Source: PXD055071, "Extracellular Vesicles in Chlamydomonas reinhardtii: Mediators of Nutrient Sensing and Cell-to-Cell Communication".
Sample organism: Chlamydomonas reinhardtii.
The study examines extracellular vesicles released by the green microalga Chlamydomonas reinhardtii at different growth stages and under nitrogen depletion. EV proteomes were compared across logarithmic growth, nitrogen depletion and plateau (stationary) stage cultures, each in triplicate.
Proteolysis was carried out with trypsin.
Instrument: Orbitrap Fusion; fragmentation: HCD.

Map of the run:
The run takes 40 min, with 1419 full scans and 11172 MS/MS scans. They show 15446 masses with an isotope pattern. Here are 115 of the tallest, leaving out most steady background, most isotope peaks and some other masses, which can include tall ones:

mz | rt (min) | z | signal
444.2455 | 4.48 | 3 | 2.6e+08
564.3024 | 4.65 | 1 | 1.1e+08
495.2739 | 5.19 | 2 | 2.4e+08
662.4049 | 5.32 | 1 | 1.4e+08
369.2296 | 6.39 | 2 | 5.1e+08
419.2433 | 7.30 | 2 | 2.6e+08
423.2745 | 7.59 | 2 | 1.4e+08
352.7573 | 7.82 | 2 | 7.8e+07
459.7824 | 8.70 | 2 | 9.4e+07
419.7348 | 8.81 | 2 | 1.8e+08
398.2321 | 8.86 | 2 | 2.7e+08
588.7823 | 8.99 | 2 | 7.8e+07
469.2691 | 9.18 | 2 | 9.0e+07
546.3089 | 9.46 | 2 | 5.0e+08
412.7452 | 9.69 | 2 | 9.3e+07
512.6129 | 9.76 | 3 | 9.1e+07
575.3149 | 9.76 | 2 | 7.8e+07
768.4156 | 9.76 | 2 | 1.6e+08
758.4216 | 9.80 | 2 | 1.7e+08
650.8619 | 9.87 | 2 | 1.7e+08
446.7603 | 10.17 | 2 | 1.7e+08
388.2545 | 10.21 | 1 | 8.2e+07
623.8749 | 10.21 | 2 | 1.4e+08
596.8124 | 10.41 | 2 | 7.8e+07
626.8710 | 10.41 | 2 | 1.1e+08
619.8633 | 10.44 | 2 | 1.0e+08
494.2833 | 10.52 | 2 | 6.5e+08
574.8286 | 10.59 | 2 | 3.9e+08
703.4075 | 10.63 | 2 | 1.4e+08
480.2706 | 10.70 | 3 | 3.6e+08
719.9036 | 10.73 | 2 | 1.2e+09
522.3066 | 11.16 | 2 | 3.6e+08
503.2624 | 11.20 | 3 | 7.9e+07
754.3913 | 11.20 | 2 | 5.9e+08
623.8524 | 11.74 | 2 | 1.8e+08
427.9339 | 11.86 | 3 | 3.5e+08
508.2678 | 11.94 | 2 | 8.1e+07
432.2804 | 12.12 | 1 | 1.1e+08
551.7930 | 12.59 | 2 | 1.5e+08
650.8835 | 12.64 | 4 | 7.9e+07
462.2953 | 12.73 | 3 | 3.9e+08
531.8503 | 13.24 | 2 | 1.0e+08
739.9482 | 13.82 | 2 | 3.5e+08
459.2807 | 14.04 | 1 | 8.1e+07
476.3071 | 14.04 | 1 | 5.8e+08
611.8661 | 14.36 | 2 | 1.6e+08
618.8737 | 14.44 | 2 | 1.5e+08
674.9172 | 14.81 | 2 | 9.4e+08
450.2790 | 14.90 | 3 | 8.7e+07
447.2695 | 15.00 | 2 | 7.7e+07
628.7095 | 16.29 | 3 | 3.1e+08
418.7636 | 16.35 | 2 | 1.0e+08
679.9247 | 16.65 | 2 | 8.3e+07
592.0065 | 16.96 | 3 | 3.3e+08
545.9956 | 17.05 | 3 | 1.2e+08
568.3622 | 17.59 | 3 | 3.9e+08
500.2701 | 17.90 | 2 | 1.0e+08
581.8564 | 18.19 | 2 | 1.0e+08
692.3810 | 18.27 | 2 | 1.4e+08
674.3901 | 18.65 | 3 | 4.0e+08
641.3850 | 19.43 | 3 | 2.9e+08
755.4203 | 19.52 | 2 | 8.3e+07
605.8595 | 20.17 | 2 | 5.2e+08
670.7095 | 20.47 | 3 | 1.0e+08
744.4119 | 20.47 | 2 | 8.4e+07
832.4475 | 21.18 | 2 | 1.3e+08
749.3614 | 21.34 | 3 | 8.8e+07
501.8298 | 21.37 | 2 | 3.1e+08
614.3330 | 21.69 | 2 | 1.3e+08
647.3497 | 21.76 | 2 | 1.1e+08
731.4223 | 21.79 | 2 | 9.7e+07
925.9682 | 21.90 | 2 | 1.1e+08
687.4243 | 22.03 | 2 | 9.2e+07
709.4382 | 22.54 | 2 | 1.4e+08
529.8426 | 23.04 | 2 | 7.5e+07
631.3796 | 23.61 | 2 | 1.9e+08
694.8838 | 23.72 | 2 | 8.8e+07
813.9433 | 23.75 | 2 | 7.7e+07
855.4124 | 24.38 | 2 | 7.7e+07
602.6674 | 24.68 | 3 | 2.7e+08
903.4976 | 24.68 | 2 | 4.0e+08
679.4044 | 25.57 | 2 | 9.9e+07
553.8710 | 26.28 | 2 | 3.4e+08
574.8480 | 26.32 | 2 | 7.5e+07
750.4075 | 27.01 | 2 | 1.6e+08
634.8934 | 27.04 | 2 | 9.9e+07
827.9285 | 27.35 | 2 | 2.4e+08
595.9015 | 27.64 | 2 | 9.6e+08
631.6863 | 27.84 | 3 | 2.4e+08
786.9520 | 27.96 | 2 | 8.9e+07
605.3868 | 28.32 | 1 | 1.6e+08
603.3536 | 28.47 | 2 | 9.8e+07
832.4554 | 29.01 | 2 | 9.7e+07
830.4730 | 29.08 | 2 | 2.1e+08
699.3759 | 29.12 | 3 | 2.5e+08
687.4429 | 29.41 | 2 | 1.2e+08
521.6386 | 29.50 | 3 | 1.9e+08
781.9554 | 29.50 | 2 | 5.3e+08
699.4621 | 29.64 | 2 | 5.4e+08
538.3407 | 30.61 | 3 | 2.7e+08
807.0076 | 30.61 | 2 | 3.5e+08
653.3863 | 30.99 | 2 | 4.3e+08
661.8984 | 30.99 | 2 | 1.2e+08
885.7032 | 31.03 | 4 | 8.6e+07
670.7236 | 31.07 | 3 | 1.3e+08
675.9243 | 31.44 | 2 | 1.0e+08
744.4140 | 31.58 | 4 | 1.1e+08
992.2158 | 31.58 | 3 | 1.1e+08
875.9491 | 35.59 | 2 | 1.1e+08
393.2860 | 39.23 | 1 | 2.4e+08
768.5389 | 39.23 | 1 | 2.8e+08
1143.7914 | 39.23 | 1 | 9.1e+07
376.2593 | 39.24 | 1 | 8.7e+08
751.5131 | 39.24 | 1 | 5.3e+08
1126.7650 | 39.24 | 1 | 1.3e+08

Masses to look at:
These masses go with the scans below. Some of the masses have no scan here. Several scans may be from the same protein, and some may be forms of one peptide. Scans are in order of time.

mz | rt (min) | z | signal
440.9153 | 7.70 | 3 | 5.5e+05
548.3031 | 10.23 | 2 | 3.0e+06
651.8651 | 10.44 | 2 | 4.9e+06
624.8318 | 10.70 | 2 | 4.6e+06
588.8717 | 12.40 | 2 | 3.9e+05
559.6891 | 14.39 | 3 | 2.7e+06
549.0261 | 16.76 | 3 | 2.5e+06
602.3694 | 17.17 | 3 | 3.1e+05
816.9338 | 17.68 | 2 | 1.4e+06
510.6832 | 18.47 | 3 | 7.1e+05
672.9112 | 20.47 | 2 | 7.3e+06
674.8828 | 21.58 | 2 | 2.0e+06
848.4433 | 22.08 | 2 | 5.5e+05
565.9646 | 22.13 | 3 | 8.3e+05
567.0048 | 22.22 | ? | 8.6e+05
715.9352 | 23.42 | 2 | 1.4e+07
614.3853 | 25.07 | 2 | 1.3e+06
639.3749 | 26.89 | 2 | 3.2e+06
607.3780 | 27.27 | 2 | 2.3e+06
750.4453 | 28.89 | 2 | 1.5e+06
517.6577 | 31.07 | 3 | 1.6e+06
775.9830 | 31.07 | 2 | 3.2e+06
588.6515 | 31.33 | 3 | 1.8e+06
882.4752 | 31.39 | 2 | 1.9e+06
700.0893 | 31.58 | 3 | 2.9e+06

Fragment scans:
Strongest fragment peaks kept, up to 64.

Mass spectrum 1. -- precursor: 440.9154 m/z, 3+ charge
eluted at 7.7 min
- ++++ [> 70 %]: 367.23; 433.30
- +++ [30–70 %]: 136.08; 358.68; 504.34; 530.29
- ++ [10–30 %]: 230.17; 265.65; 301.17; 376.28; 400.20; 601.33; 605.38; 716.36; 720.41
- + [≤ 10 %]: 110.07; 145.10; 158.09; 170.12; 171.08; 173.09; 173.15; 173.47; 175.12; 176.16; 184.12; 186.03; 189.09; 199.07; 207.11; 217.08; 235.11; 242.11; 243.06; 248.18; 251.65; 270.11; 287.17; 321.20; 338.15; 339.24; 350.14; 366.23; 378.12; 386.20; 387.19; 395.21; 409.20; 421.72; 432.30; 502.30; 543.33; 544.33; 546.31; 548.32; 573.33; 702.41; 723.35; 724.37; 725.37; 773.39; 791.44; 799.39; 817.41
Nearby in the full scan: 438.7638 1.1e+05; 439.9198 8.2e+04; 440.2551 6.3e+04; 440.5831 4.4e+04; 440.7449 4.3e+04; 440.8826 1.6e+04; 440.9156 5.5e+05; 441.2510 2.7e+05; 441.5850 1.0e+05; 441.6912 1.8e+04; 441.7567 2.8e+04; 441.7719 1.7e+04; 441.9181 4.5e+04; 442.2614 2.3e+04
Ions assigned: {"376.28": "y1+ +K(tmt)", "433.30": "y2+ +G", "504.34": "y3+ +A", "605.38": "y4+ +T", "720.41": "y5+ +D", "791.44": "y6+ +A", "367.23": "b1+ +(tmt)-H", "184.12": "b1++", "530.29": "b2+ +Y", "265.65": "b2++", "601.33": "b3+ +A", "301.17": "b3++", "716.36": "b4+ +D", "358.68": "b4++", "817.41": "b5+ +T", "702.41": "y5-H2O+", "799.39": "b5-H2O+", "400.20": "b5-H2O++", "339.24": "a1+", "502.30": "a2+", "573.33": "a3+", "145.10": "internal TA-CO", "173.09": "internal TA", "189.09": "internal DT-CO", "199.07": "internal DT-H2O", "207.11": "internal YA-CO", "217.08": "internal DT", "235.11": "internal YA", "350.14": "internal YAD", "110.07": "imm H", "136.08": "imm Y", "230.17": "tag ion"}
Leading candidate: (tmt)-HYADTAGK(tmt), probability 0.99
Protein: Proteasome subunit alpha type (CHLRE_01g030850v5, A8HQI6)

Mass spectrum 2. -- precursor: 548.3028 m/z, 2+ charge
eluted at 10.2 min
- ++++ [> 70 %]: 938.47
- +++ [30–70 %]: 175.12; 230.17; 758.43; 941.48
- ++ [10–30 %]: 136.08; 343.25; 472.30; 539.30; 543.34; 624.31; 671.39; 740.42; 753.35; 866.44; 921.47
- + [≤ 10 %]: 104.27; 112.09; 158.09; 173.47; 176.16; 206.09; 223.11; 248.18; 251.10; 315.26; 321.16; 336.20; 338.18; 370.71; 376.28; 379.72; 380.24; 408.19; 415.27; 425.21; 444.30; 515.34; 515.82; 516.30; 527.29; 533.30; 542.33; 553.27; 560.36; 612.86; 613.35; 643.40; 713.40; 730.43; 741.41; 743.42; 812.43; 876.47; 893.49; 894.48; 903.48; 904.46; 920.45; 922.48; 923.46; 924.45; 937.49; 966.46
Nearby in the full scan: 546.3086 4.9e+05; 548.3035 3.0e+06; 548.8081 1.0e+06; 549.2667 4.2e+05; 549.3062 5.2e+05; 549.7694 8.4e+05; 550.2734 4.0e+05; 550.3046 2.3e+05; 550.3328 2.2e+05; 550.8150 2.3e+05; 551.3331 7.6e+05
Ions assigned: {"175.12": "y1+ +R", "338.18": "y2+ +Y", "425.21": "y3+ +S", "553.27": "y4+ +Q", "624.31": "y5+ +A", "753.35": "y6+ +E", "343.25": "b1+ +(tmt)-I", "472.30": "b2+ +E", "543.34": "b3+ +A", "671.39": "b4+ +Q", "758.43": "b5+ +S", "158.09": "y1-NH3+", "321.16": "y2-NH3+", "408.19": "y3-NH3+", "740.42": "b5-H2O+", "903.48": "b6-H2O+", "904.46": "b6-NH3+", "315.26": "a1+", "444.30": "a2+", "515.34": "a3+", "643.40": "a4+", "730.43": "a5+", "539.30": "parent-H2O++", "223.11": "internal SY-CO", "251.10": "internal SY", "112.09": "imm R-NH3", "136.08": "imm Y", "230.17": "tag ion"}
Leading candidate: (tmt)-IEAQSYR, probability 0.99
Protein: Proteasome subunit alpha type (CHLRE_01g030850v5, A8HQI6)

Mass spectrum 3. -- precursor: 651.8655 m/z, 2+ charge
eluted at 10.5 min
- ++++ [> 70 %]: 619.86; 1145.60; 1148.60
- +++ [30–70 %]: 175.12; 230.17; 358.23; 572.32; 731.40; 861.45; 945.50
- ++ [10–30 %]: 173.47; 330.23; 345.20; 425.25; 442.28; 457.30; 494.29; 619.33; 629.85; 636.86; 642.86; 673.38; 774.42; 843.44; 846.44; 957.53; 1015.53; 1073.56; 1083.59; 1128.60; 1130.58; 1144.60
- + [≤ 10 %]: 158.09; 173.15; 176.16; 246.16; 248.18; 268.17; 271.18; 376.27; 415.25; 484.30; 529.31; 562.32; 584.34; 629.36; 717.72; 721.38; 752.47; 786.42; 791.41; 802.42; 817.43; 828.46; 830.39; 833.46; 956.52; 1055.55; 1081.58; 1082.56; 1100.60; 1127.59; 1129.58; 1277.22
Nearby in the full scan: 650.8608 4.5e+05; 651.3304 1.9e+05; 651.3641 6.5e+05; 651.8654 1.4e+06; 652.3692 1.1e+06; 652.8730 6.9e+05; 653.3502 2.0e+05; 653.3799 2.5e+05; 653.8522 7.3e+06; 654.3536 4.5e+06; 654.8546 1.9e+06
Ions assigned: {"175.12": "y1+ +R", "442.28": "y4+ +PGL", "529.31": "y5+ +S", "731.40": "y7+ +TT", "846.44": "y8+ +D", "945.50": "y9+ +V", "358.23": "b1+ +(tmt)-Q", "457.30": "b2+ +V", "572.32": "b3+ +D", "673.38": "b4+ +T", "774.42": "b5+ +T", "861.45": "b6+ +S", "1015.53": "b8+ +PG", "1128.60": "b9+ +L", "158.09": "y1-NH3+", "271.18": "y2-NH3+", "425.25": "y4-NH3+", "843.44": "b6-H2O+", "330.23": "a1+", "833.46": "a6+", "642.86": "parent-H2O++", "268.17": "internal PGL", "230.17": "tag ion"}
Leading candidate: (tmt)-QVDTTSPGLR, probability 0.99
Protein: Peptidase S8/S53 domain-containing protein (CHLRE_16g685250v5, A0A2K3CUS3)

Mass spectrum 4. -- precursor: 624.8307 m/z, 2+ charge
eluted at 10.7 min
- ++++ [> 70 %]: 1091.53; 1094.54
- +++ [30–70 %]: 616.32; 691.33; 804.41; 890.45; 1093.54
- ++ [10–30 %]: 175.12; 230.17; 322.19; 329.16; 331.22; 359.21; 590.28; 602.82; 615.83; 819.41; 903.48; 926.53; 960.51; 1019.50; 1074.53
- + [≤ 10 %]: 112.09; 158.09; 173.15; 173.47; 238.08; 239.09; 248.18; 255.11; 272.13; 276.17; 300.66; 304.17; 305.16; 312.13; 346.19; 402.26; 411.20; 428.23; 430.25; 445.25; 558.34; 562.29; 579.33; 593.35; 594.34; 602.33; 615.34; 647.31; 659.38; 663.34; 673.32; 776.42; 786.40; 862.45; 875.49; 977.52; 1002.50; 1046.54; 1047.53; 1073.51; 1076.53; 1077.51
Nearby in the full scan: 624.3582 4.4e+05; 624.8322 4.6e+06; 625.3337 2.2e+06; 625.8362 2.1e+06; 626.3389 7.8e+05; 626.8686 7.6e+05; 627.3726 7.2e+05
Ions assigned: {"175.12": "y1+ +R", "346.19": "y3+ +GN", "445.25": "y4+ +V", "558.34": "y5+ +L", "659.38": "y6+ +T", "819.41": "y7+ +C(cam)", "890.45": "y8+ +A", "359.21": "b1+ +(tmt)-E", "430.25": "b2+ +A", "590.28": "b3+ +C(cam)", "691.33": "b4+ +T", "804.41": "b5+ +L", "903.48": "b6+ +V", "960.51": "b7+ +G", "158.09": "y1-NH3+", "272.13": "y2-NH3+", "329.16": "y3-NH3+", "428.23": "y4-NH3+", "673.32": "b4-H2O+", "786.40": "b5-H2O+", "331.22": "a1+", "402.26": "a2+", "562.29": "a3+", "663.34": "a4+", "776.42": "a5+", "875.49": "a6+", "615.83": "parent-H2O++", "616.32": "parent-NH3++", "112.09": "imm R-NH3", "230.17": "tag ion"}
Leading candidate: (tmt)-EAC(cam)TLVGNR, probability 0.99
Protein: Elongation factor 3 (CHLRE_04g222700v5, A8ISZ1)

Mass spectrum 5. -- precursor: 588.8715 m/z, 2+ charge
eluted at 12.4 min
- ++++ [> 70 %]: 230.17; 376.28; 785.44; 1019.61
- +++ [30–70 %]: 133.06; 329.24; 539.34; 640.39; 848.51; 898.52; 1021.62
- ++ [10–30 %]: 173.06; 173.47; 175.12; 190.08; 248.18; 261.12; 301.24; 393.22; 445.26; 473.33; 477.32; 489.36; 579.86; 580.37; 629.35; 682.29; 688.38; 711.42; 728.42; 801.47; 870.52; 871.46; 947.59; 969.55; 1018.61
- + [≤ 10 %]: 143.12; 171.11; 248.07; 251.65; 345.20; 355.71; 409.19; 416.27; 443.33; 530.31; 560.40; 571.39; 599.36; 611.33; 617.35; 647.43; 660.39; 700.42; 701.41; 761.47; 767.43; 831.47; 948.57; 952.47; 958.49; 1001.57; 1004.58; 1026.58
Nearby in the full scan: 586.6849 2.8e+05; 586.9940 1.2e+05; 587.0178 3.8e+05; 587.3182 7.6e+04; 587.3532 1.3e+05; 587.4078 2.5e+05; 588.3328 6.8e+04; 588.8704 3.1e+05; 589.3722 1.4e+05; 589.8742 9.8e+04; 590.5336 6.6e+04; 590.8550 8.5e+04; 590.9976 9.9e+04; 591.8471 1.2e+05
Ions assigned: {"376.28": "y1+ +K(tmt)", "489.36": "y2+ +I", "560.40": "y3+ +A", "647.43": "y4+ +S", "761.47": "y5+ +N", "848.51": "y6+ +S", "329.24": "b1+ +(tmt)-V", "416.27": "b2+ +S", "617.35": "b4+ +NS", "688.38": "b5+ +A", "801.47": "b6+ +I", "301.24": "a1+", "660.39": "a5+", "580.37": "parent-NH3++", "230.17": "tag ion"}
Leading candidate: (tmt)-VSNSAIK(tmt), probability 0.99
Protein: Elongation factor 3 (CHLRE_04g222700v5, A8ISZ1)

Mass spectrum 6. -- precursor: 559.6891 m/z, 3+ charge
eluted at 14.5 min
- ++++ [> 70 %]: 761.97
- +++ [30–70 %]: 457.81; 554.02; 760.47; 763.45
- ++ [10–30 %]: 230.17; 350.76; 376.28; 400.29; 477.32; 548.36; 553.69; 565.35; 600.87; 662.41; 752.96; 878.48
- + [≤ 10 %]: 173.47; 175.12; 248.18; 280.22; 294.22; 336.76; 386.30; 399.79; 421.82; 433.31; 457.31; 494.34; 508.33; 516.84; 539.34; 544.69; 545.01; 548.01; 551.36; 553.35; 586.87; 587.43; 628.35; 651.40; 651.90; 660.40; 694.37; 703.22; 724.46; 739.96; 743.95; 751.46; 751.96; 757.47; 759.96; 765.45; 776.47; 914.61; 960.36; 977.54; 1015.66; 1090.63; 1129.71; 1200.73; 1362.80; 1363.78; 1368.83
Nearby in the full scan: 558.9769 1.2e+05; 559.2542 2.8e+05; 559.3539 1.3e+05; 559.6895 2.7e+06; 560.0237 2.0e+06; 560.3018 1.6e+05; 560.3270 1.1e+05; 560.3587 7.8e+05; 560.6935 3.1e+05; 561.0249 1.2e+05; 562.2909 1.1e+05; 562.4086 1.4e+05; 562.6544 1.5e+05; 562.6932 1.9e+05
Ions assigned: {"376.28": "y1+ +K(tmt)", "477.32": "y2+ +T", "548.36": "y3+ +A", "662.41": "y4+ +N", "763.45": "y5+ +T", "878.48": "y6+ +D", "977.54": "y7+ +V", "1090.63": "y8+ +L", "587.43": "b1+ +(tmt)-K(tmt)", "294.22": "b1++", "350.76": "b2++ +L", "400.29": "b3++ +V", "914.61": "b4+ +D", "457.81": "b4++", "1015.66": "b5+ +T", "508.33": "b5++", "1129.71": "b6+ +N", "565.35": "b6++", "1200.73": "b7+ +A", "600.87": "b7++", "651.40": "b8++ +T", "553.69": "parent-H2O+++", "554.02": "parent-NH3+++", "230.17": "tag ion", "651.90": "b8++ iso1"}
Leading candidate: (tmt)-K(tmt)LVDTNATK(tmt), probability 0.99
Protein: Large ribosomal subunit protein uL11c (CHLRE_10g423650v5, A8ICE4)

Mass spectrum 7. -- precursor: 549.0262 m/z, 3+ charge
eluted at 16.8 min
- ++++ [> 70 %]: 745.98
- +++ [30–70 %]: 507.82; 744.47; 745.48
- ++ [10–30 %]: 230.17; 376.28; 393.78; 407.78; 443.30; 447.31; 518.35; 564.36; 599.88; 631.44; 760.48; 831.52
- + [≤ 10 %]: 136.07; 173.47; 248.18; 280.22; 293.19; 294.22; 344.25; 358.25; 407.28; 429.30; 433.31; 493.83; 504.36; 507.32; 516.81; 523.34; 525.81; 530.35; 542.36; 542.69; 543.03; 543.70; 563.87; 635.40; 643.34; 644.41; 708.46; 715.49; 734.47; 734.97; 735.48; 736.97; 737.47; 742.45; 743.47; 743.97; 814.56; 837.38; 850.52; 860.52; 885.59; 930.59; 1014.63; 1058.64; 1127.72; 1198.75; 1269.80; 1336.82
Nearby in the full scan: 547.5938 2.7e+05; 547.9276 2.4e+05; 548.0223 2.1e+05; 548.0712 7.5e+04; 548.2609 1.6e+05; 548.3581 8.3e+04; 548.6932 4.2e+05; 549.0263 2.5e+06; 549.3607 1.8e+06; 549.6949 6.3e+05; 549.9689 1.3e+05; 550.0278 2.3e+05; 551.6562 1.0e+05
Ions assigned: {"376.28": "y1+ +K(tmt)", "447.31": "y2+ +A", "518.35": "y3+ +A", "631.44": "y4+ +I", "760.48": "y5+ +E", "831.52": "y6+ +A", "1058.64": "y8+ +QV", "294.22": "b1++ +(tmt)-K(tmt)", "715.49": "b2+ +Q", "358.25": "b2++", "814.56": "b3+ +V", "407.78": "b3++", "885.59": "b4+ +A", "443.30": "b4++", "1014.63": "b5+ +E", "507.82": "b5++", "1127.72": "b6+ +I", "564.36": "b6++", "1198.75": "b7+ +A", "599.88": "b7++", "1269.80": "b8+ +A", "635.40": "b8++", "429.30": "y2-H2O+", "543.03": "parent-H2O+++", "230.17": "tag ion"}
Leading candidate: (tmt)-K(tmt)QVAEIAAK(tmt), probability 0.99
Protein: Large ribosomal subunit protein uL11c (CHLRE_10g423650v5, A8ICE4)

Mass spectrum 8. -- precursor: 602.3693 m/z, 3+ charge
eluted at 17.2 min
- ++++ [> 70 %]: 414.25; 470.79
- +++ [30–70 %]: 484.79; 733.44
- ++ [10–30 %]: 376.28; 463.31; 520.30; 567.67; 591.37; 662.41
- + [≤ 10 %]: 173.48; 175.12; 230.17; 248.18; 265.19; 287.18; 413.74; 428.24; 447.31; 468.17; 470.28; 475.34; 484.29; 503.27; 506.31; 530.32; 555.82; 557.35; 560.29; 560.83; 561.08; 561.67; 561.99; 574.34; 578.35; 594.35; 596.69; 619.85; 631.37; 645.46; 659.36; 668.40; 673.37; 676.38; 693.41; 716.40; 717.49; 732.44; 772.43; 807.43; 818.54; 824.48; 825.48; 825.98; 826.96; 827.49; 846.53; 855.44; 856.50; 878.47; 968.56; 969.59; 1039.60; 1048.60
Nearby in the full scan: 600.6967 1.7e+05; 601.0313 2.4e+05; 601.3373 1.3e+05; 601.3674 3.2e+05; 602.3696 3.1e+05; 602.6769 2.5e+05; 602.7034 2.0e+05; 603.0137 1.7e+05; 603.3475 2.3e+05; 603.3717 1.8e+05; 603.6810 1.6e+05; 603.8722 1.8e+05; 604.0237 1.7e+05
Ions assigned: {"376.28": "y1+ +K(tmt)", "447.31": "y2+ +A", "578.35": "y3+ +M", "807.43": "y5+ +DN", "878.47": "y6+ +A", "557.35": "b7++", "596.69": "parent-NH3+++", "230.17": "tag ion"}
Leading candidate: (tmt)-K(tmt)AAVVADNMAK(tmt), probability 0.90
Protein: Elongation factor 3 (CHLRE_04g222700v5, A8ISZ1)

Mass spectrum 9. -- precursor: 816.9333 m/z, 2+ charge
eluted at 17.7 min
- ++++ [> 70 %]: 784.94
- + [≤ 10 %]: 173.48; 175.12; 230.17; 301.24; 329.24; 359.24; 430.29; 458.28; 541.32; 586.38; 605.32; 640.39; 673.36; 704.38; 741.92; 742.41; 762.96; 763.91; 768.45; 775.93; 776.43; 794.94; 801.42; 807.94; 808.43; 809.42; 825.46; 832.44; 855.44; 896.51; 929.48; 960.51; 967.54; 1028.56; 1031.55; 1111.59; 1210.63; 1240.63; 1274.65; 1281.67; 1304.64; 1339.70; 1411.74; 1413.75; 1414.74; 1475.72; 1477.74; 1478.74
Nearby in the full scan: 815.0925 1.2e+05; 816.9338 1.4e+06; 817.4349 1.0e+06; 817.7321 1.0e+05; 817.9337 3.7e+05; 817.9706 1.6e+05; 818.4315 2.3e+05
Ions assigned: {"175.12": "y1+ +R", "359.24": "y3+ +AL", "673.36": "y6+ +AQD", "801.42": "y8+ +GA", "929.48": "y9+ +Q", "1028.56": "y10+ +V", "1304.64": "y12+ +EM(ox)", "329.24": "b1+ +(tmt)-V", "458.28": "b2+ +E", "605.32": "b3+ +M(ox)", "704.38": "b4+ +V", "832.44": "b5+ +Q", "960.51": "b7+ +GA", "1031.55": "b8+ +A", "1274.65": "b10+ +QD", "1111.59": "y11-CH4SO+", "1240.63": "y12-CH4SO+", "541.32": "b3-CH4SO+", "640.39": "b4-CH4SO+", "768.45": "b5-CH4SO+", "896.51": "b7-CH4SO+", "967.54": "b8-CH4SO+", "1210.63": "b10-CH4SO+", "1281.67": "b11-CH4SO+", "301.24": "a1+", "430.29": "a2+", "784.94": "parent-CH4SO++", "807.94": "parent-H2O++", "808.43": "parent-NH3++", "230.17": "tag ion"}
Leading candidate: (tmt)-VEM(ox)VQGAAQDALR, probability 0.99
Protein: Pherophorin domain-containing protein (CHLRE_16g654600v5, A0A2K3CT33)

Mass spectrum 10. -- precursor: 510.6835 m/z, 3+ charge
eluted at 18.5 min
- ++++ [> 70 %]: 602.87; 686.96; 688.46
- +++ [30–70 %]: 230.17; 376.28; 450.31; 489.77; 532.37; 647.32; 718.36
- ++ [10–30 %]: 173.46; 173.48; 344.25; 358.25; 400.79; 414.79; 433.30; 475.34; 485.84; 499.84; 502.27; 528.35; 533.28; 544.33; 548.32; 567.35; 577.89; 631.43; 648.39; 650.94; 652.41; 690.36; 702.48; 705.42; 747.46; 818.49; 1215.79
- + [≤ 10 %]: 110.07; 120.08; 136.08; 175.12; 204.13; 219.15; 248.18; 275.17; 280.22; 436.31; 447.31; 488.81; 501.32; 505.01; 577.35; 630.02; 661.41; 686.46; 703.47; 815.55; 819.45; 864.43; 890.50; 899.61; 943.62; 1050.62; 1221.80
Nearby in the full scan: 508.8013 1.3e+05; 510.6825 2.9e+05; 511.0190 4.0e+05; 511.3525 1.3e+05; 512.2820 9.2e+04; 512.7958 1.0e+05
Ions assigned: {"376.28": "y1+ +K(tmt)", "475.34": "y2+ +V", "532.37": "y3+ +G", "631.43": "y4+ +V", "702.48": "y5+ +A", "815.55": "y6+ +L", "943.62": "y8+ +GA", "358.25": "b3++ +(tmt)-K(tmt)GA", "414.79": "b4++ +L", "899.61": "b5+ +A", "450.31": "b5++", "499.84": "b6++ +V", "528.35": "b7++ +G", "577.89": "b8++ +V", "505.01": "parent-NH3+++", "230.17": "tag ion"}
Leading candidate: (tmt)-K(tmt)GALAVGVK(tmt), probability 0.99
Protein: Proteasome subunit alpha type (CHLRE_01g030850v5, A8HQI6)

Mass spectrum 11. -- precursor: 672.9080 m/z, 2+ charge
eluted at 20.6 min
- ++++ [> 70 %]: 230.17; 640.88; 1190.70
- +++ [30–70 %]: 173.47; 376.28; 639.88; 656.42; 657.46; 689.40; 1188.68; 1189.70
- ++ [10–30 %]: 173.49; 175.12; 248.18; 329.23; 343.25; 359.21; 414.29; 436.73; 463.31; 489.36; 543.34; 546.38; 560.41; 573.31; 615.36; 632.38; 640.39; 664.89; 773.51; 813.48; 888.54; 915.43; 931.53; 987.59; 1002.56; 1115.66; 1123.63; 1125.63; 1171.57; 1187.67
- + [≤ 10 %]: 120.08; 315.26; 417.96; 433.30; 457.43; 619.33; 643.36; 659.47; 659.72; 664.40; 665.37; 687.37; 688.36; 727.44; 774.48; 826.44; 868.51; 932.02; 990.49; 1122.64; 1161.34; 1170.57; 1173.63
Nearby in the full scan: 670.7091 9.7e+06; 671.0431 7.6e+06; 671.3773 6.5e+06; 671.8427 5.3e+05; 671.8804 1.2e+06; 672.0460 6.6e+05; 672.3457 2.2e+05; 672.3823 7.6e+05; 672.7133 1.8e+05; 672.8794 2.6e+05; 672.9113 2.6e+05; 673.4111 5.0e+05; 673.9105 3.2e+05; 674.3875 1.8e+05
Ions assigned: {"376.28": "y1+ +K(tmt)", "463.31": "y2+ +S", "689.40": "y4+ +PE", "931.53": "y6+ +EL", "1002.56": "y7+ +A", "343.25": "b1+ +(tmt)-I", "414.29": "b2+ +A", "543.34": "b3+ +E", "656.42": "b4+ +L", "315.26": "a1+", "664.40": "parent-NH3++", "230.17": "tag ion"}
Leading candidate: (tmt)-IAELPESK(tmt), probability 0.90
Protein: Elongation factor 3 (CHLRE_04g222700v5, A8ISZ1)

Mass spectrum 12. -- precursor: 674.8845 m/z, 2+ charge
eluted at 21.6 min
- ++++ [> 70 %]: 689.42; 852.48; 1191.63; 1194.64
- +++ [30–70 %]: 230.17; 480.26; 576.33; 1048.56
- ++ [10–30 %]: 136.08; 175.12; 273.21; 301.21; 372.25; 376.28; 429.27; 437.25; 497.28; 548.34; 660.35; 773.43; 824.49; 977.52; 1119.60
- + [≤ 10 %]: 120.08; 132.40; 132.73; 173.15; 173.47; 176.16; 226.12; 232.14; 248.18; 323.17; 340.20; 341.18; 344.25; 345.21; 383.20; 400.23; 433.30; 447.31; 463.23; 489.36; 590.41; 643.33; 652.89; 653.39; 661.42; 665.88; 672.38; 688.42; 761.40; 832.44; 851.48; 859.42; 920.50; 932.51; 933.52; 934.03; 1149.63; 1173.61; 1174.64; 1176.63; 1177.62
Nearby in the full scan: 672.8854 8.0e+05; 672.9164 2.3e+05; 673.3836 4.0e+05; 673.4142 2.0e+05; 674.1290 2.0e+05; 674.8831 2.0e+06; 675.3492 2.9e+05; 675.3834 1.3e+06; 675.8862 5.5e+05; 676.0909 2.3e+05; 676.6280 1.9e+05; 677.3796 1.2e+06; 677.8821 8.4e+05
Ions assigned: {"175.12": "y1+ +R", "400.23": "y3+ +PQ", "497.28": "y4+ +P", "660.35": "y5+ +Y", "773.43": "y6+ +L", "920.50": "y7+ +F", "977.52": "y8+ +G", "1048.56": "y9+ +A", "301.21": "b1+ +(tmt)-A", "372.25": "b2+ +A", "429.27": "b3+ +G", "576.33": "b4+ +F", "689.42": "b5+ +L", "852.48": "b6+ +Y", "1174.64": "b9+ +PPQ", "383.20": "y3-NH3+", "480.26": "y4-NH3+", "273.21": "a1+", "344.25": "a2+", "661.42": "a5+", "824.49": "a6+", "665.88": "parent-H2O++", "226.12": "internal PQ", "323.17": "internal PPQ", "120.08": "imm F", "136.08": "imm Y", "230.17": "tag ion"}
Leading candidate: (tmt)-AAGFLYPPQR, probability 0.99
Protein: Peptidase S8/S53 domain-containing protein (CHLRE_16g685250v5, A0A2K3CUS3)

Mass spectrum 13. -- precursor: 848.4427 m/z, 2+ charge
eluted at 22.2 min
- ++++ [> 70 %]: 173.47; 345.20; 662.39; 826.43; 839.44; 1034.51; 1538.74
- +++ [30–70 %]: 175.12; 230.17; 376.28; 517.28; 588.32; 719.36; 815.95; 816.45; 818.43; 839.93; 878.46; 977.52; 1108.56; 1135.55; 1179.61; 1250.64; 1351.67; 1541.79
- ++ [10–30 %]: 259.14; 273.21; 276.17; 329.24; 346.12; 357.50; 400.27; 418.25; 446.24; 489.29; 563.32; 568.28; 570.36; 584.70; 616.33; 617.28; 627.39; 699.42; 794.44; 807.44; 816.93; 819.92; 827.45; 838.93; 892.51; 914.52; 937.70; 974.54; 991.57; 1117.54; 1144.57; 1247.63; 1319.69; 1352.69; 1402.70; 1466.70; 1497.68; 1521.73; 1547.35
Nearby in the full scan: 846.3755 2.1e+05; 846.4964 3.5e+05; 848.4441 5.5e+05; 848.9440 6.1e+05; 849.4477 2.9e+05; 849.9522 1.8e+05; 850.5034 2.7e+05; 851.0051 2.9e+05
Ions assigned: {"175.12": "y1+ +R", "276.17": "y2+ +T", "662.39": "y6+", "878.46": "y8+ +TD", "977.52": "y9+ +V", "1108.56": "y10+ +M", "1179.61": "y11+ +A", "1250.64": "y12+ +A", "1351.67": "y13+ +T", "345.20": "b1+ +(tmt)-D", "446.24": "b2+ +T", "517.28": "b3+ +A", "588.32": "b4+ +A", "719.36": "b5+ +M", "818.43": "b6+ +V", "1034.51": "b8+ +TD", "1135.55": "b9+ +T", "1319.69": "b11+ +IA", "259.14": "y2-NH3+", "1117.54": "b9-H2O+", "1402.70": "b12-H2O+", "418.25": "a2+", "489.29": "a3+", "839.44": "parent-H2O++", "839.93": "parent-NH3++", "230.17": "tag ion"}
Leading candidate: (tmt)-DTAAMVTDTIATTR, probability 0.99
Protein: Peptidase M20 dimerisation domain-containing protein (CHLRE_12g508500v5, A8IKB4)

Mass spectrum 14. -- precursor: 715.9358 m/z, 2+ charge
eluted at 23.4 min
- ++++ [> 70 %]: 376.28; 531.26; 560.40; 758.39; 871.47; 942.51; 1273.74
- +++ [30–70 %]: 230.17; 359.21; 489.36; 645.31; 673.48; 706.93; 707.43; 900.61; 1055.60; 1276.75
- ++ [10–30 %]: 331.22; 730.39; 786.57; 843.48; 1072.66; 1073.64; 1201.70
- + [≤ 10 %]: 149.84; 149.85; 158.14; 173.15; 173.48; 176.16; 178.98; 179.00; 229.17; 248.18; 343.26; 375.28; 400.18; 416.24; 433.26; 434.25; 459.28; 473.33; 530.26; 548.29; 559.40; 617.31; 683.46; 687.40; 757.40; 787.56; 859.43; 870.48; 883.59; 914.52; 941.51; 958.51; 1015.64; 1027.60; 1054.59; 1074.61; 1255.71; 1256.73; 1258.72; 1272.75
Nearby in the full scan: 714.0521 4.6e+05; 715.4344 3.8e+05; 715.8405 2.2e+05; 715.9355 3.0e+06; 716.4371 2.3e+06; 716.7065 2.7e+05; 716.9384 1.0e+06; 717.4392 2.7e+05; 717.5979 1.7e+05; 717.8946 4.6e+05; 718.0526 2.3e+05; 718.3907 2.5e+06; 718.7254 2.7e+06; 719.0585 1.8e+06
Ions assigned: {"376.28": "y1+ +K(tmt)", "489.36": "y2+ +I", "560.40": "y3+ +A", "673.48": "y4+ +I", "786.57": "y5+ +L", "900.61": "y6+ +N", "1015.64": "y7+ +D", "1072.66": "y8+ +G", "359.21": "b1+ +(tmt)-E", "416.24": "b2+ +G", "531.26": "b3+ +D", "645.31": "b4+ +N", "758.39": "b5+ +L", "871.47": "b6+ +I", "942.51": "b7+ +A", "1055.60": "b8+ +I", "883.59": "y6-NH3+", "331.22": "a1+", "617.31": "a4+", "730.39": "a5+", "843.48": "a6+", "914.52": "a7+", "1027.60": "a8+", "706.93": "parent-H2O++", "707.43": "parent-NH3++", "400.18": "internal GDNL", "230.17": "tag ion"}
Leading candidate: (tmt)-EGDNLIAIK(tmt), probability 0.99
Protein: Elongation factor 3 (CHLRE_04g222700v5, A8ISZ1)

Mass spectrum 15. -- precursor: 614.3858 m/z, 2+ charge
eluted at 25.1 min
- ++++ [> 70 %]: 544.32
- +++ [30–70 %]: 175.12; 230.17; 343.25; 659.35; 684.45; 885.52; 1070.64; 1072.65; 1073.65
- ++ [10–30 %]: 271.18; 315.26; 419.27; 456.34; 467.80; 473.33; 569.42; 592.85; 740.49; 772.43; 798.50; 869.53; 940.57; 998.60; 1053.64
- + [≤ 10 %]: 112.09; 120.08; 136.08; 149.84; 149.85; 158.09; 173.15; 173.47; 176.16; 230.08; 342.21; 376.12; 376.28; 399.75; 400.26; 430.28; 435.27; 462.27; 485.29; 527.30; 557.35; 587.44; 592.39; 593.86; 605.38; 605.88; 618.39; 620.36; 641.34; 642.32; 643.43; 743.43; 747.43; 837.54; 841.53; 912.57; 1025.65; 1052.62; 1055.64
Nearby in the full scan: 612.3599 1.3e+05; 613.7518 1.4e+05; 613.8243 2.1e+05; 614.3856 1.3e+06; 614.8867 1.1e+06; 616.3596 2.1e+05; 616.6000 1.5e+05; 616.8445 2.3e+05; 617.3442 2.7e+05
Ions assigned: {"175.12": "y1+ +R", "544.32": "y5+", "659.35": "y6+ +N(deam)", "772.43": "y7+ +L", "885.52": "y8+ +L", "343.25": "b1+ +(tmt)-I", "456.34": "b2+ +L", "569.42": "b3+ +L", "684.45": "b4+ +N(deam)", "798.50": "b5+ +N", "869.53": "b6+ +A", "940.57": "b7+ +A", "1053.64": "b8+ +L", "158.09": "y1-NH3+", "271.18": "y2-NH3+", "342.21": "y3-NH3+", "527.30": "y5-NH3+", "642.32": "y6-NH3+", "315.26": "a1+", "841.53": "a6+", "912.57": "a7+", "1025.65": "a8+", "605.38": "parent-H2O++", "230.08": "internal N(deam)N", "112.09": "imm R-NH3", "230.17": "tag ion", "605.88": "parent-H2O++ iso1"}
Leading candidate: (tmt)-ILLN(deam)NAALR, probability 0.99
Protein: Elongation factor 3 (CHLRE_04g222700v5, A8ISZ1)

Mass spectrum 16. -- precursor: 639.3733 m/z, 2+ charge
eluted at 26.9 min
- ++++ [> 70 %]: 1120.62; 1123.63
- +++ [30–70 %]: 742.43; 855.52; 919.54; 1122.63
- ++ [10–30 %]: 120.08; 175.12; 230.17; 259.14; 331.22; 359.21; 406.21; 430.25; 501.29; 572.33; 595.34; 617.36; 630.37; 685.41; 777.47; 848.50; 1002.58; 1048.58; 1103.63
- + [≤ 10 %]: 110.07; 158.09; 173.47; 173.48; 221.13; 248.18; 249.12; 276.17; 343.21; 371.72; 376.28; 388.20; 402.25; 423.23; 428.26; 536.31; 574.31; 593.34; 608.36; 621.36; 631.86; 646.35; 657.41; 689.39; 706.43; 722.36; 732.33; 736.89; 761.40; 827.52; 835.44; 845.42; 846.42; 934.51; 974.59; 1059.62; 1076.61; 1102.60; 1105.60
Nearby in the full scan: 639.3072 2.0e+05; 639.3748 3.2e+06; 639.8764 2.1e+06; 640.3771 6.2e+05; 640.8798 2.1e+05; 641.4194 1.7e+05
Ions assigned: {"175.12": "y1+ +R", "276.17": "y2+ +T", "423.23": "y3+ +F", "593.34": "y5+ +GL", "706.43": "y6+ +L", "777.47": "y7+ +A", "848.50": "y8+ +A", "919.54": "y9+ +A", "359.21": "b1+ +(tmt)-E", "430.25": "b2+ +A", "501.29": "b3+ +A", "572.33": "b4+ +A", "685.41": "b5+ +L", "742.43": "b6+ +G", "855.52": "b7+ +L", "1002.58": "b8+ +F", "1103.63": "b9+ +T", "158.09": "y1-NH3+", "259.14": "y2-NH3+", "406.21": "y3-NH3+", "689.39": "y6-NH3+", "331.22": "a1+", "402.25": "a2+", "657.41": "a5+", "827.52": "a7+", "974.59": "a8+", "630.37": "parent-H2O++", "221.13": "internal FT-CO", "249.12": "internal FT", "120.08": "imm F", "230.17": "tag ion"}
Leading candidate: (tmt)-EAAALGLFTR, probability 0.99
Protein: Elongation factor 3 (CHLRE_04g222700v5, A8ISZ1)

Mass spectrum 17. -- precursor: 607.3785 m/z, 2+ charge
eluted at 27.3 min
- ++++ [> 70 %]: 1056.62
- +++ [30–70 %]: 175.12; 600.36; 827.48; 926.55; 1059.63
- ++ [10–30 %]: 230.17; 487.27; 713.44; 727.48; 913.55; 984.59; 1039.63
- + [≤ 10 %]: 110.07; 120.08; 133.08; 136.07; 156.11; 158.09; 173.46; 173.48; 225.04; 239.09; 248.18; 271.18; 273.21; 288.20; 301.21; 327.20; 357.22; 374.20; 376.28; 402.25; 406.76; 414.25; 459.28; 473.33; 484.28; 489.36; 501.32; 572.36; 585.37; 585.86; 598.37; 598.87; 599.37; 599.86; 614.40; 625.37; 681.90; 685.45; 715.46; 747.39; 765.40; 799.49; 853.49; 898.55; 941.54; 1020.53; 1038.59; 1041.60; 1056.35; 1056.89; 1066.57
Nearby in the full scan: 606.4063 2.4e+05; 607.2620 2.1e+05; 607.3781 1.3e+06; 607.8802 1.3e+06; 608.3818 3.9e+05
Ions assigned: {"175.12": "y1+ +R", "288.20": "y2+ +L", "501.32": "y4+ +NV", "614.40": "y5+ +I", "727.48": "y6+ +L", "913.55": "y8+ +GE", "301.21": "b1+ +(tmt)-A", "487.27": "b3+ +GE", "600.36": "b4+ +L", "713.44": "b5+ +I", "827.48": "b6+ +N", "926.55": "b7+ +V", "1039.63": "b8+ +L", "158.09": "y1-NH3+", "271.18": "y2-NH3+", "484.28": "y4-NH3+", "273.21": "a1+", "459.28": "a3+", "799.49": "a6+", "898.55": "a7+", "598.37": "parent-H2O++", "327.20": "internal INV", "230.17": "tag ion", "598.87": "parent-H2O++ iso1"}
Leading candidate: (tmt)-AGELINVLR, probability 0.99
Protein: RNA helicase (CHLRE_12g539100v5, A0A2K3D5D3)

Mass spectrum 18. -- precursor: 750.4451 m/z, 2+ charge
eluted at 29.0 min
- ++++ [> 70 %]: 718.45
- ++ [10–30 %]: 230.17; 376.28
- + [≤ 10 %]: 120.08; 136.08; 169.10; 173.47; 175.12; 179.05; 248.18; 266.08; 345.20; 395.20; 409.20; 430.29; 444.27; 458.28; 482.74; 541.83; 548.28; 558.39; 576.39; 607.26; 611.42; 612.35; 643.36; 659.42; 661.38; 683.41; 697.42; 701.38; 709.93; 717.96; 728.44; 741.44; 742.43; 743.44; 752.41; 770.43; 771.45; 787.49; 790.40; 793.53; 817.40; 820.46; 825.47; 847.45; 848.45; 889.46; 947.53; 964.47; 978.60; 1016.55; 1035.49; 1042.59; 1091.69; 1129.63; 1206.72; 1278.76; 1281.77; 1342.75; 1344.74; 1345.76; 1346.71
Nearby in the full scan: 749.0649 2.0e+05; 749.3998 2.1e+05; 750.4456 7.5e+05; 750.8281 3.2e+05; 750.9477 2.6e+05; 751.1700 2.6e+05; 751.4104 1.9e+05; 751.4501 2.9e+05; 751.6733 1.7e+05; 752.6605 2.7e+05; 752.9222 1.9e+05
Ions assigned: {"175.12": "y1+ +R", "611.42": "y5+", "345.20": "b1+ +(tmt)-D", "458.28": "b2+ +I", "643.36": "b4+ +NA", "790.40": "b5+ +M(ox)", "889.46": "b6+ +V", "793.53": "y7-CH4SO+", "1091.69": "y10-CH4SO+", "825.47": "b6-CH4SO+", "430.29": "a2+", "718.45": "parent-CH4SO++", "741.44": "parent-H2O++", "230.17": "tag ion"}
Leading candidate: (tmt)-DINAM(ox)VPLIIR, probability 0.90
Protein: Elongation factor 3 (CHLRE_04g222700v5, A8ISZ1)

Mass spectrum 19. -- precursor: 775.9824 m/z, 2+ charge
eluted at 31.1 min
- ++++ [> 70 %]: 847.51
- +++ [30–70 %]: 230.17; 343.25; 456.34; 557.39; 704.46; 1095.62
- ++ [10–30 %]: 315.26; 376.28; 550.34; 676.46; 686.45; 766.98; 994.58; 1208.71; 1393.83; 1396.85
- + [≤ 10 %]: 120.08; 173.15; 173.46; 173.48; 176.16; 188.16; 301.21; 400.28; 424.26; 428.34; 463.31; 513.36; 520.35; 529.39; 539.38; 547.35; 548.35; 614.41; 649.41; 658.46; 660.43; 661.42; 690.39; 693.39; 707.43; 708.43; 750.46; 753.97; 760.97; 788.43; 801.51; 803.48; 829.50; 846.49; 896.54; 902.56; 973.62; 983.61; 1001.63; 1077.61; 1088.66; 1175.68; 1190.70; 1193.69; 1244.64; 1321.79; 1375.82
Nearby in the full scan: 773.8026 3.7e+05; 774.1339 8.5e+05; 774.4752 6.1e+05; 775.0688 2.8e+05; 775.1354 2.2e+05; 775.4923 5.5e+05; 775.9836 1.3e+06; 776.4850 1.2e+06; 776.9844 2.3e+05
Ions assigned: {"376.28": "y1+ +K(tmt)", "463.31": "y2+ +S", "550.34": "y3+ +S", "649.41": "y4+ +V", "750.46": "y5+ +T", "847.51": "y6+ +P", "424.26": "y6++", "994.58": "y7+ +F", "1095.62": "y8+ +T", "1208.71": "y9+ +L", "343.25": "b1+ +(tmt)-L", "456.34": "b2+ +L", "557.39": "b3+ +T", "704.46": "b4+ +F", "801.51": "b5+ +P", "902.56": "b6+ +T", "1001.63": "b7+ +V", "1088.66": "b8+ +S", "1175.68": "b9+ +S", "829.50": "y6-H2O+", "1077.61": "y8-H2O+", "1190.70": "y9-H2O+", "539.38": "b3-H2O+", "686.45": "b4-H2O+", "983.61": "b7-H2O+", "315.26": "a1+", "428.34": "a2+", "529.39": "a3+", "676.46": "a4+", "973.62": "a7+", "766.98": "parent-H2O++", "120.08": "imm F", "230.17": "tag ion"}
Leading candidate: (tmt)-LLTFPTVSSK(tmt), probability 0.99
Protein: Peptidase M20 dimerisation domain-containing protein (CHLRE_12g508500v5, A8IKB4)

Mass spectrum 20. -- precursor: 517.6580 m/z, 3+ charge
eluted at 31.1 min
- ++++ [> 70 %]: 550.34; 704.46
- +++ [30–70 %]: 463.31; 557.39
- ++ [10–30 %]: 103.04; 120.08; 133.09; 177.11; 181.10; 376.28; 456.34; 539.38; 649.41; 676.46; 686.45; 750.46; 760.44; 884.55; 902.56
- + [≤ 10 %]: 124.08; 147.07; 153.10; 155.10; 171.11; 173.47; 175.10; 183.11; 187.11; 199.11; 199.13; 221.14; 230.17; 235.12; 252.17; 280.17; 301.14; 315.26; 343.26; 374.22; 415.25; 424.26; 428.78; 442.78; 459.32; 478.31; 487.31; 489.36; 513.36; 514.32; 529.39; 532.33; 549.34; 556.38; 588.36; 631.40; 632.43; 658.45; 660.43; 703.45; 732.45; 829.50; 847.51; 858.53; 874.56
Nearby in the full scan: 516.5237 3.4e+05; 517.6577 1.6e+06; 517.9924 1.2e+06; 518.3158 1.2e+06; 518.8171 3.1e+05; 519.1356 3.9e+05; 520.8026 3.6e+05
The same neutral mass as scan 19, in a different charge state and at about the same time. Shared peaks include scan 19's b6+, y1+, y2+, y3+, y4+, y5+, y6+ and y6++.
Ions assigned: {"376.28": "y1+ +K(tmt)", "463.31": "y2+ +S", "550.34": "y3+ +S", "649.41": "y4+ +V", "750.46": "y5+ +T", "847.51": "y6+ +P", "424.26": "y6++", "343.26": "b1+ +(tmt)-L", "456.34": "b2+ +L", "557.39": "b3+ +T", "704.46": "b4+ +F", "902.56": "b6+ +PT", "532.33": "y3-H2O+", "631.40": "y4-H2O+", "732.45": "y5-H2O+", "829.50": "y6-H2O+", "415.25": "y6-H2O++", "539.38": "b3-H2O+", "686.45": "b4-H2O+", "884.55": "b6-H2O+", "315.26": "a1+", "529.39": "a3+", "676.46": "a4+", "874.56": "a6+", "171.11": "internal PT-CO", "181.10": "internal PT-H2O", "187.11": "internal VS", "199.11": "internal PT", "120.08": "imm F", "230.17": "tag ion"}
Leading candidate: (tmt)-LLTFPTVSSK(tmt), probability 0.99
Protein: Peptidase M20 dimerisation domain-containing protein (CHLRE_12g508500v5, A8IKB4)

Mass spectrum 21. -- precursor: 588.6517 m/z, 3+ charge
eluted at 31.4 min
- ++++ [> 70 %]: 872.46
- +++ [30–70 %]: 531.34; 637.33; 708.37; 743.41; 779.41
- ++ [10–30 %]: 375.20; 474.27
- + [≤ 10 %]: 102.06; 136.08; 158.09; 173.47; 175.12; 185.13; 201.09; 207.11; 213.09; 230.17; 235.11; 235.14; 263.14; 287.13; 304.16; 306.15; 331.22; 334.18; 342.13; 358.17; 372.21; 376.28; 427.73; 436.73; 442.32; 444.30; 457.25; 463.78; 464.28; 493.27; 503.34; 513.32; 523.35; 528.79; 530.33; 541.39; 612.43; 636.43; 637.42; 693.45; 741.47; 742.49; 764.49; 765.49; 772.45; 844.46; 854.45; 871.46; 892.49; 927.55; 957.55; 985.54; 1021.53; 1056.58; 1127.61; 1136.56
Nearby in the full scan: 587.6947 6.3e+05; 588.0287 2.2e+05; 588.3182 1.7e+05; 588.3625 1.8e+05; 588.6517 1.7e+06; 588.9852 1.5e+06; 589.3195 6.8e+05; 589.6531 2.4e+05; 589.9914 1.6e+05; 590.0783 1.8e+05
Ions assigned: {"175.12": "y1+ +R", "304.16": "y2+ +E", "375.20": "y3+ +A", "474.27": "y4+ +V", "637.33": "y5+ +Y", "708.37": "y6+ +A", "779.41": "y7+ +A", "892.49": "y8+ +L", "1021.53": "y9+ +E", "1136.56": "y10+ +D", "331.22": "b1+ +(tmt)-T", "444.30": "b2+ +I", "531.34": "b3+ +S", "743.41": "b5+ +PD", "872.46": "b6+ +E", "985.54": "b7+ +L", "1056.58": "b8+ +A", "1127.61": "b9+ +A", "158.09": "y1-NH3+", "287.13": "y2-NH3+", "358.17": "y3-NH3+", "457.25": "y4-NH3+", "513.32": "b3-H2O+", "854.45": "b6-H2O+", "503.34": "a3+", "844.46": "a6+", "957.55": "a7+", "185.13": "internal LA", "201.09": "internal AE", "207.11": "internal AY-CO", "213.09": "internal PD", "235.11": "internal AY", "235.14": "internal YV-CO", "263.14": "internal YV", "306.15": "internal AAY", "334.18": "internal AYV", "342.13": "internal PDE", "102.06": "imm E", "136.08": "imm Y", "230.17": "tag ion"}
Leading candidate: (tmt)-TISPDELAAYVAER, probability 0.99
Protein: Peptidase S8/S53 domain-containing protein (CHLRE_16g685250v5, A0A2K3CUS3)

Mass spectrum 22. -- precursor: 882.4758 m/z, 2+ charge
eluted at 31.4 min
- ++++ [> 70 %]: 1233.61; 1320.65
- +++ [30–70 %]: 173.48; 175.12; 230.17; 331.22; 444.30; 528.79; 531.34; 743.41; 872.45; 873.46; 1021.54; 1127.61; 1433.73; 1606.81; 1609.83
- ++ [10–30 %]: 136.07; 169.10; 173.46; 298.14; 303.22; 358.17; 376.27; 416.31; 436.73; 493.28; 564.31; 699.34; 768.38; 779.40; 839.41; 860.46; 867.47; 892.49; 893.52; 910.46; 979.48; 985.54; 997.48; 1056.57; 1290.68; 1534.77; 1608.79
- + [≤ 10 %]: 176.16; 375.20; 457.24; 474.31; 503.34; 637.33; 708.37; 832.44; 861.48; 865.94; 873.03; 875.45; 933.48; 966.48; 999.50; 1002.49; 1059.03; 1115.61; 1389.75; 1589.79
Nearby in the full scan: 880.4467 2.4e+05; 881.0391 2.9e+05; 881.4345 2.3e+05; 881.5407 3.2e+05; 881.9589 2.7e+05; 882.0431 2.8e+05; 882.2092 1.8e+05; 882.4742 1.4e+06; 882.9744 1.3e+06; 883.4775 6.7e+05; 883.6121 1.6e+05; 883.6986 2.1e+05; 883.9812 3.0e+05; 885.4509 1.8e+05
The same neutral mass as scan 21, in a different charge state and at about the same time. Recurring here: scan 21's b9+, y1+, y3+, y5+, y6+, y7+, y8+ and y9+.
Ions assigned: {"175.12": "y1+ +R", "375.20": "y3+ +AE", "637.33": "y5+ +YV", "708.37": "y6+ +A", "779.40": "y7+ +A", "892.49": "y8+ +L", "1021.54": "y9+ +E", "1233.61": "y11+ +PD", "1320.65": "y12+ +S", "1433.73": "y13+ +I", "331.22": "b1+ +(tmt)-T", "444.30": "b2+ +I", "531.34": "b3+ +S", "743.41": "b5+ +PD", "872.45": "b6+ +E", "985.54": "b7+ +L", "1056.57": "b8+ +A", "1127.61": "b9+ +A", "1290.68": "b10+ +Y", "1389.75": "b11+ +V", "358.17": "y3-NH3+", "457.24": "y4-NH3+", "303.22": "a1+", "416.31": "a2+", "503.34": "a3+", "873.46": "parent-H2O++", "136.07": "imm Y", "230.17": "tag ion"}
Leading candidate: (tmt)-TISPDELAAYVAER, probability 0.99
Protein: Peptidase S8/S53 domain-containing protein (CHLRE_16g685250v5, A0A2K3CUS3)

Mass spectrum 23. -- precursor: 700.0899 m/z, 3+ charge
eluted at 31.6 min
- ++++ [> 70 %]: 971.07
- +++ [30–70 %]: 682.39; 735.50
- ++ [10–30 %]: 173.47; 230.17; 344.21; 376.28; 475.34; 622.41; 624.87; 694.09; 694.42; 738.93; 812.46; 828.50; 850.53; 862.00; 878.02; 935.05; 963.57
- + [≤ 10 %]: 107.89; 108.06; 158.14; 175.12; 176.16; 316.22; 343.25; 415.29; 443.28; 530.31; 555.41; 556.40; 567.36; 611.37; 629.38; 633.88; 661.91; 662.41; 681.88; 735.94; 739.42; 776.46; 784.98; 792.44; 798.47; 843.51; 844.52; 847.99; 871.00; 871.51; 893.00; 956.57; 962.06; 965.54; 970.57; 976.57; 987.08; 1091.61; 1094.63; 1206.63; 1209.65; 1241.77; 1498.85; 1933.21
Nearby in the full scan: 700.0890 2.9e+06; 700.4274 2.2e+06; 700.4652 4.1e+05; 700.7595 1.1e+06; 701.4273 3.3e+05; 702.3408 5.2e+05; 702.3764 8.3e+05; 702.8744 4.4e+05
Ions assigned: {"376.28": "y1+ +K(tmt)", "475.34": "y2+ +V", "622.41": "y3+ +F", "735.50": "y4+ +L", "850.53": "y5+ +D", "965.54": "y6+ +D", "661.91": "y7++ +K(tmt)", "784.98": "y9++ +VF", "828.50": "y10++ +S", "878.02": "y11++ +V", "344.21": "b1+ +(tmt)-N", "443.28": "b2+ +V", "530.31": "b3+ +S", "629.38": "b4+ +V", "776.46": "b5+ +F", "567.36": "b6++ +K(tmt)", "624.87": "b7++ +D", "682.39": "b8++ +D", "738.93": "b9++ +L", "812.46": "b10++ +F", "862.00": "b11++ +V", "611.37": "b4-H2O+", "316.22": "a1+", "415.29": "a2+", "694.09": "parent-H2O+++", "694.42": "parent-NH3+++", "230.17": "tag ion", "662.41": "y7++ iso1"}
Leading candidate: (tmt)-NVSVFK(tmt)DDLFVK(tmt), probability 0.99
Protein: Phosphoinositide phospholipase C (plc, I6PEB9)

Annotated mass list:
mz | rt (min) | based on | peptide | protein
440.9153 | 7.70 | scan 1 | (tmt)-HYADTAGK(tmt) | Proteasome subunit alpha type (A8HQI6)
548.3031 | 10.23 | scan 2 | (tmt)-IEAQSYR | Proteasome subunit alpha type (A8HQI6)
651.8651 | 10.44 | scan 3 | (tmt)-QVDTTSPGLR | Peptidase S8/S53 domain-containing protein (A0A2K3CUS3)
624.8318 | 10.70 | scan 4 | (tmt)-EAC(cam)TLVGNR | Elongation factor 3 (A8ISZ1)
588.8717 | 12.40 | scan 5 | (tmt)-VSNSAIK(tmt) | Elongation factor 3 (A8ISZ1)
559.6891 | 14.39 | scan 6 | (tmt)-K(tmt)LVDTNATK(tmt) | Large ribosomal subunit protein uL11c (A8ICE4)
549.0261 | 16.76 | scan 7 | (tmt)-K(tmt)QVAEIAAK(tmt) | Large ribosomal subunit protein uL11c (A8ICE4)
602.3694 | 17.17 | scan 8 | (tmt)-K(tmt)AAVVADNMAK(tmt) | Elongation factor 3 (A8ISZ1)
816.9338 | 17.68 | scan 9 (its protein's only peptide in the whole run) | (tmt)-VEM(ox)VQGAAQDALR | Pherophorin domain-containing protein (A0A2K3CT33) (rests on one peptide)
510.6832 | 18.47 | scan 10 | (tmt)-K(tmt)GALAVGVK(tmt) | Proteasome subunit alpha type (A8HQI6)
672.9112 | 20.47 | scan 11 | (tmt)-IAELPESK(tmt) | Elongation factor 3 (A8ISZ1)
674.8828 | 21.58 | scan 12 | (tmt)-AAGFLYPPQR | Peptidase S8/S53 domain-containing protein (A0A2K3CUS3)
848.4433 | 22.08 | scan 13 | (tmt)-DTAAMVTDTIATTR | Peptidase M20 dimerisation domain-containing protein (A8IKB4)
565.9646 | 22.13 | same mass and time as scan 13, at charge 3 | (tmt)-DTAAMVTDTIATTR | Peptidase M20 dimerisation domain-containing protein (A8IKB4)
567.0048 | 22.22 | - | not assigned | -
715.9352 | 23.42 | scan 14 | (tmt)-EGDNLIAIK(tmt) | Elongation factor 3 (A8ISZ1)
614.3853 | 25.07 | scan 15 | (tmt)-ILLN(deam)NAALR | Elongation factor 3 (A8ISZ1)
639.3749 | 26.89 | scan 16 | (tmt)-EAAALGLFTR | Elongation factor 3 (A8ISZ1)
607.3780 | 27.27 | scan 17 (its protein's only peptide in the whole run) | (tmt)-AGELINVLR | RNA helicase (A0A2K3D5D3) (rests on one peptide)
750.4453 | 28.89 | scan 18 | (tmt)-DINAM(ox)VPLIIR | Elongation factor 3 (A8ISZ1)
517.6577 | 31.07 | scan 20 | (tmt)-LLTFPTVSSK(tmt) | Peptidase M20 dimerisation domain-containing protein (A8IKB4)
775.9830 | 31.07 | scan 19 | (tmt)-LLTFPTVSSK(tmt) | Peptidase M20 dimerisation domain-containing protein (A8IKB4)
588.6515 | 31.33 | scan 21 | (tmt)-TISPDELAAYVAER | Peptidase S8/S53 domain-containing protein (A0A2K3CUS3)
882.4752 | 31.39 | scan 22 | (tmt)-TISPDELAAYVAER | Peptidase S8/S53 domain-containing protein (A0A2K3CUS3)
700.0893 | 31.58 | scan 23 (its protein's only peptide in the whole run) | (tmt)-NVSVFK(tmt)DDLFVK(tmt) | plc (rests on one peptide)

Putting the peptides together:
- Scans 1, 2 and 10: 3 peptides of Proteasome subunit alpha type (CHLRE_01g030850v5, A8HQI6). These scans cover residues 30-38, 91-97 and 177-184 of its 254 residues.
- Scans 3, 12, 21 and 22: 3 peptides of Peptidase S8/S53 domain-containing protein (CHLRE_16g685250v5, A0A2K3CUS3). These scans cover residues 381-394, 1340-1349 and 1430-1439 of its 1532 residues.
- Scans 4, 5, 8, 11, 14, 15, 16 and 18: 8 peptides of Elongation factor 3 (CHLRE_04g222700v5, A8ISZ1). These scans cover residues 20-27, 208-227, 277-287, 321-327, 458-466, 872-881 and 987-995 of its 1053 residues.
- Scans 6 and 7: 2 peptides of Large ribosomal subunit protein uL11c (CHLRE_10g423650v5, A8ICE4). These scans cover residues 138-155 of its 176 residues.
- Scans 13, 19 and 20: 2 peptides of Peptidase M20 dimerisation domain-containing protein (CHLRE_12g508500v5, A8IKB4). These scans cover residues 57-66 and 346-359 of its 537 residues.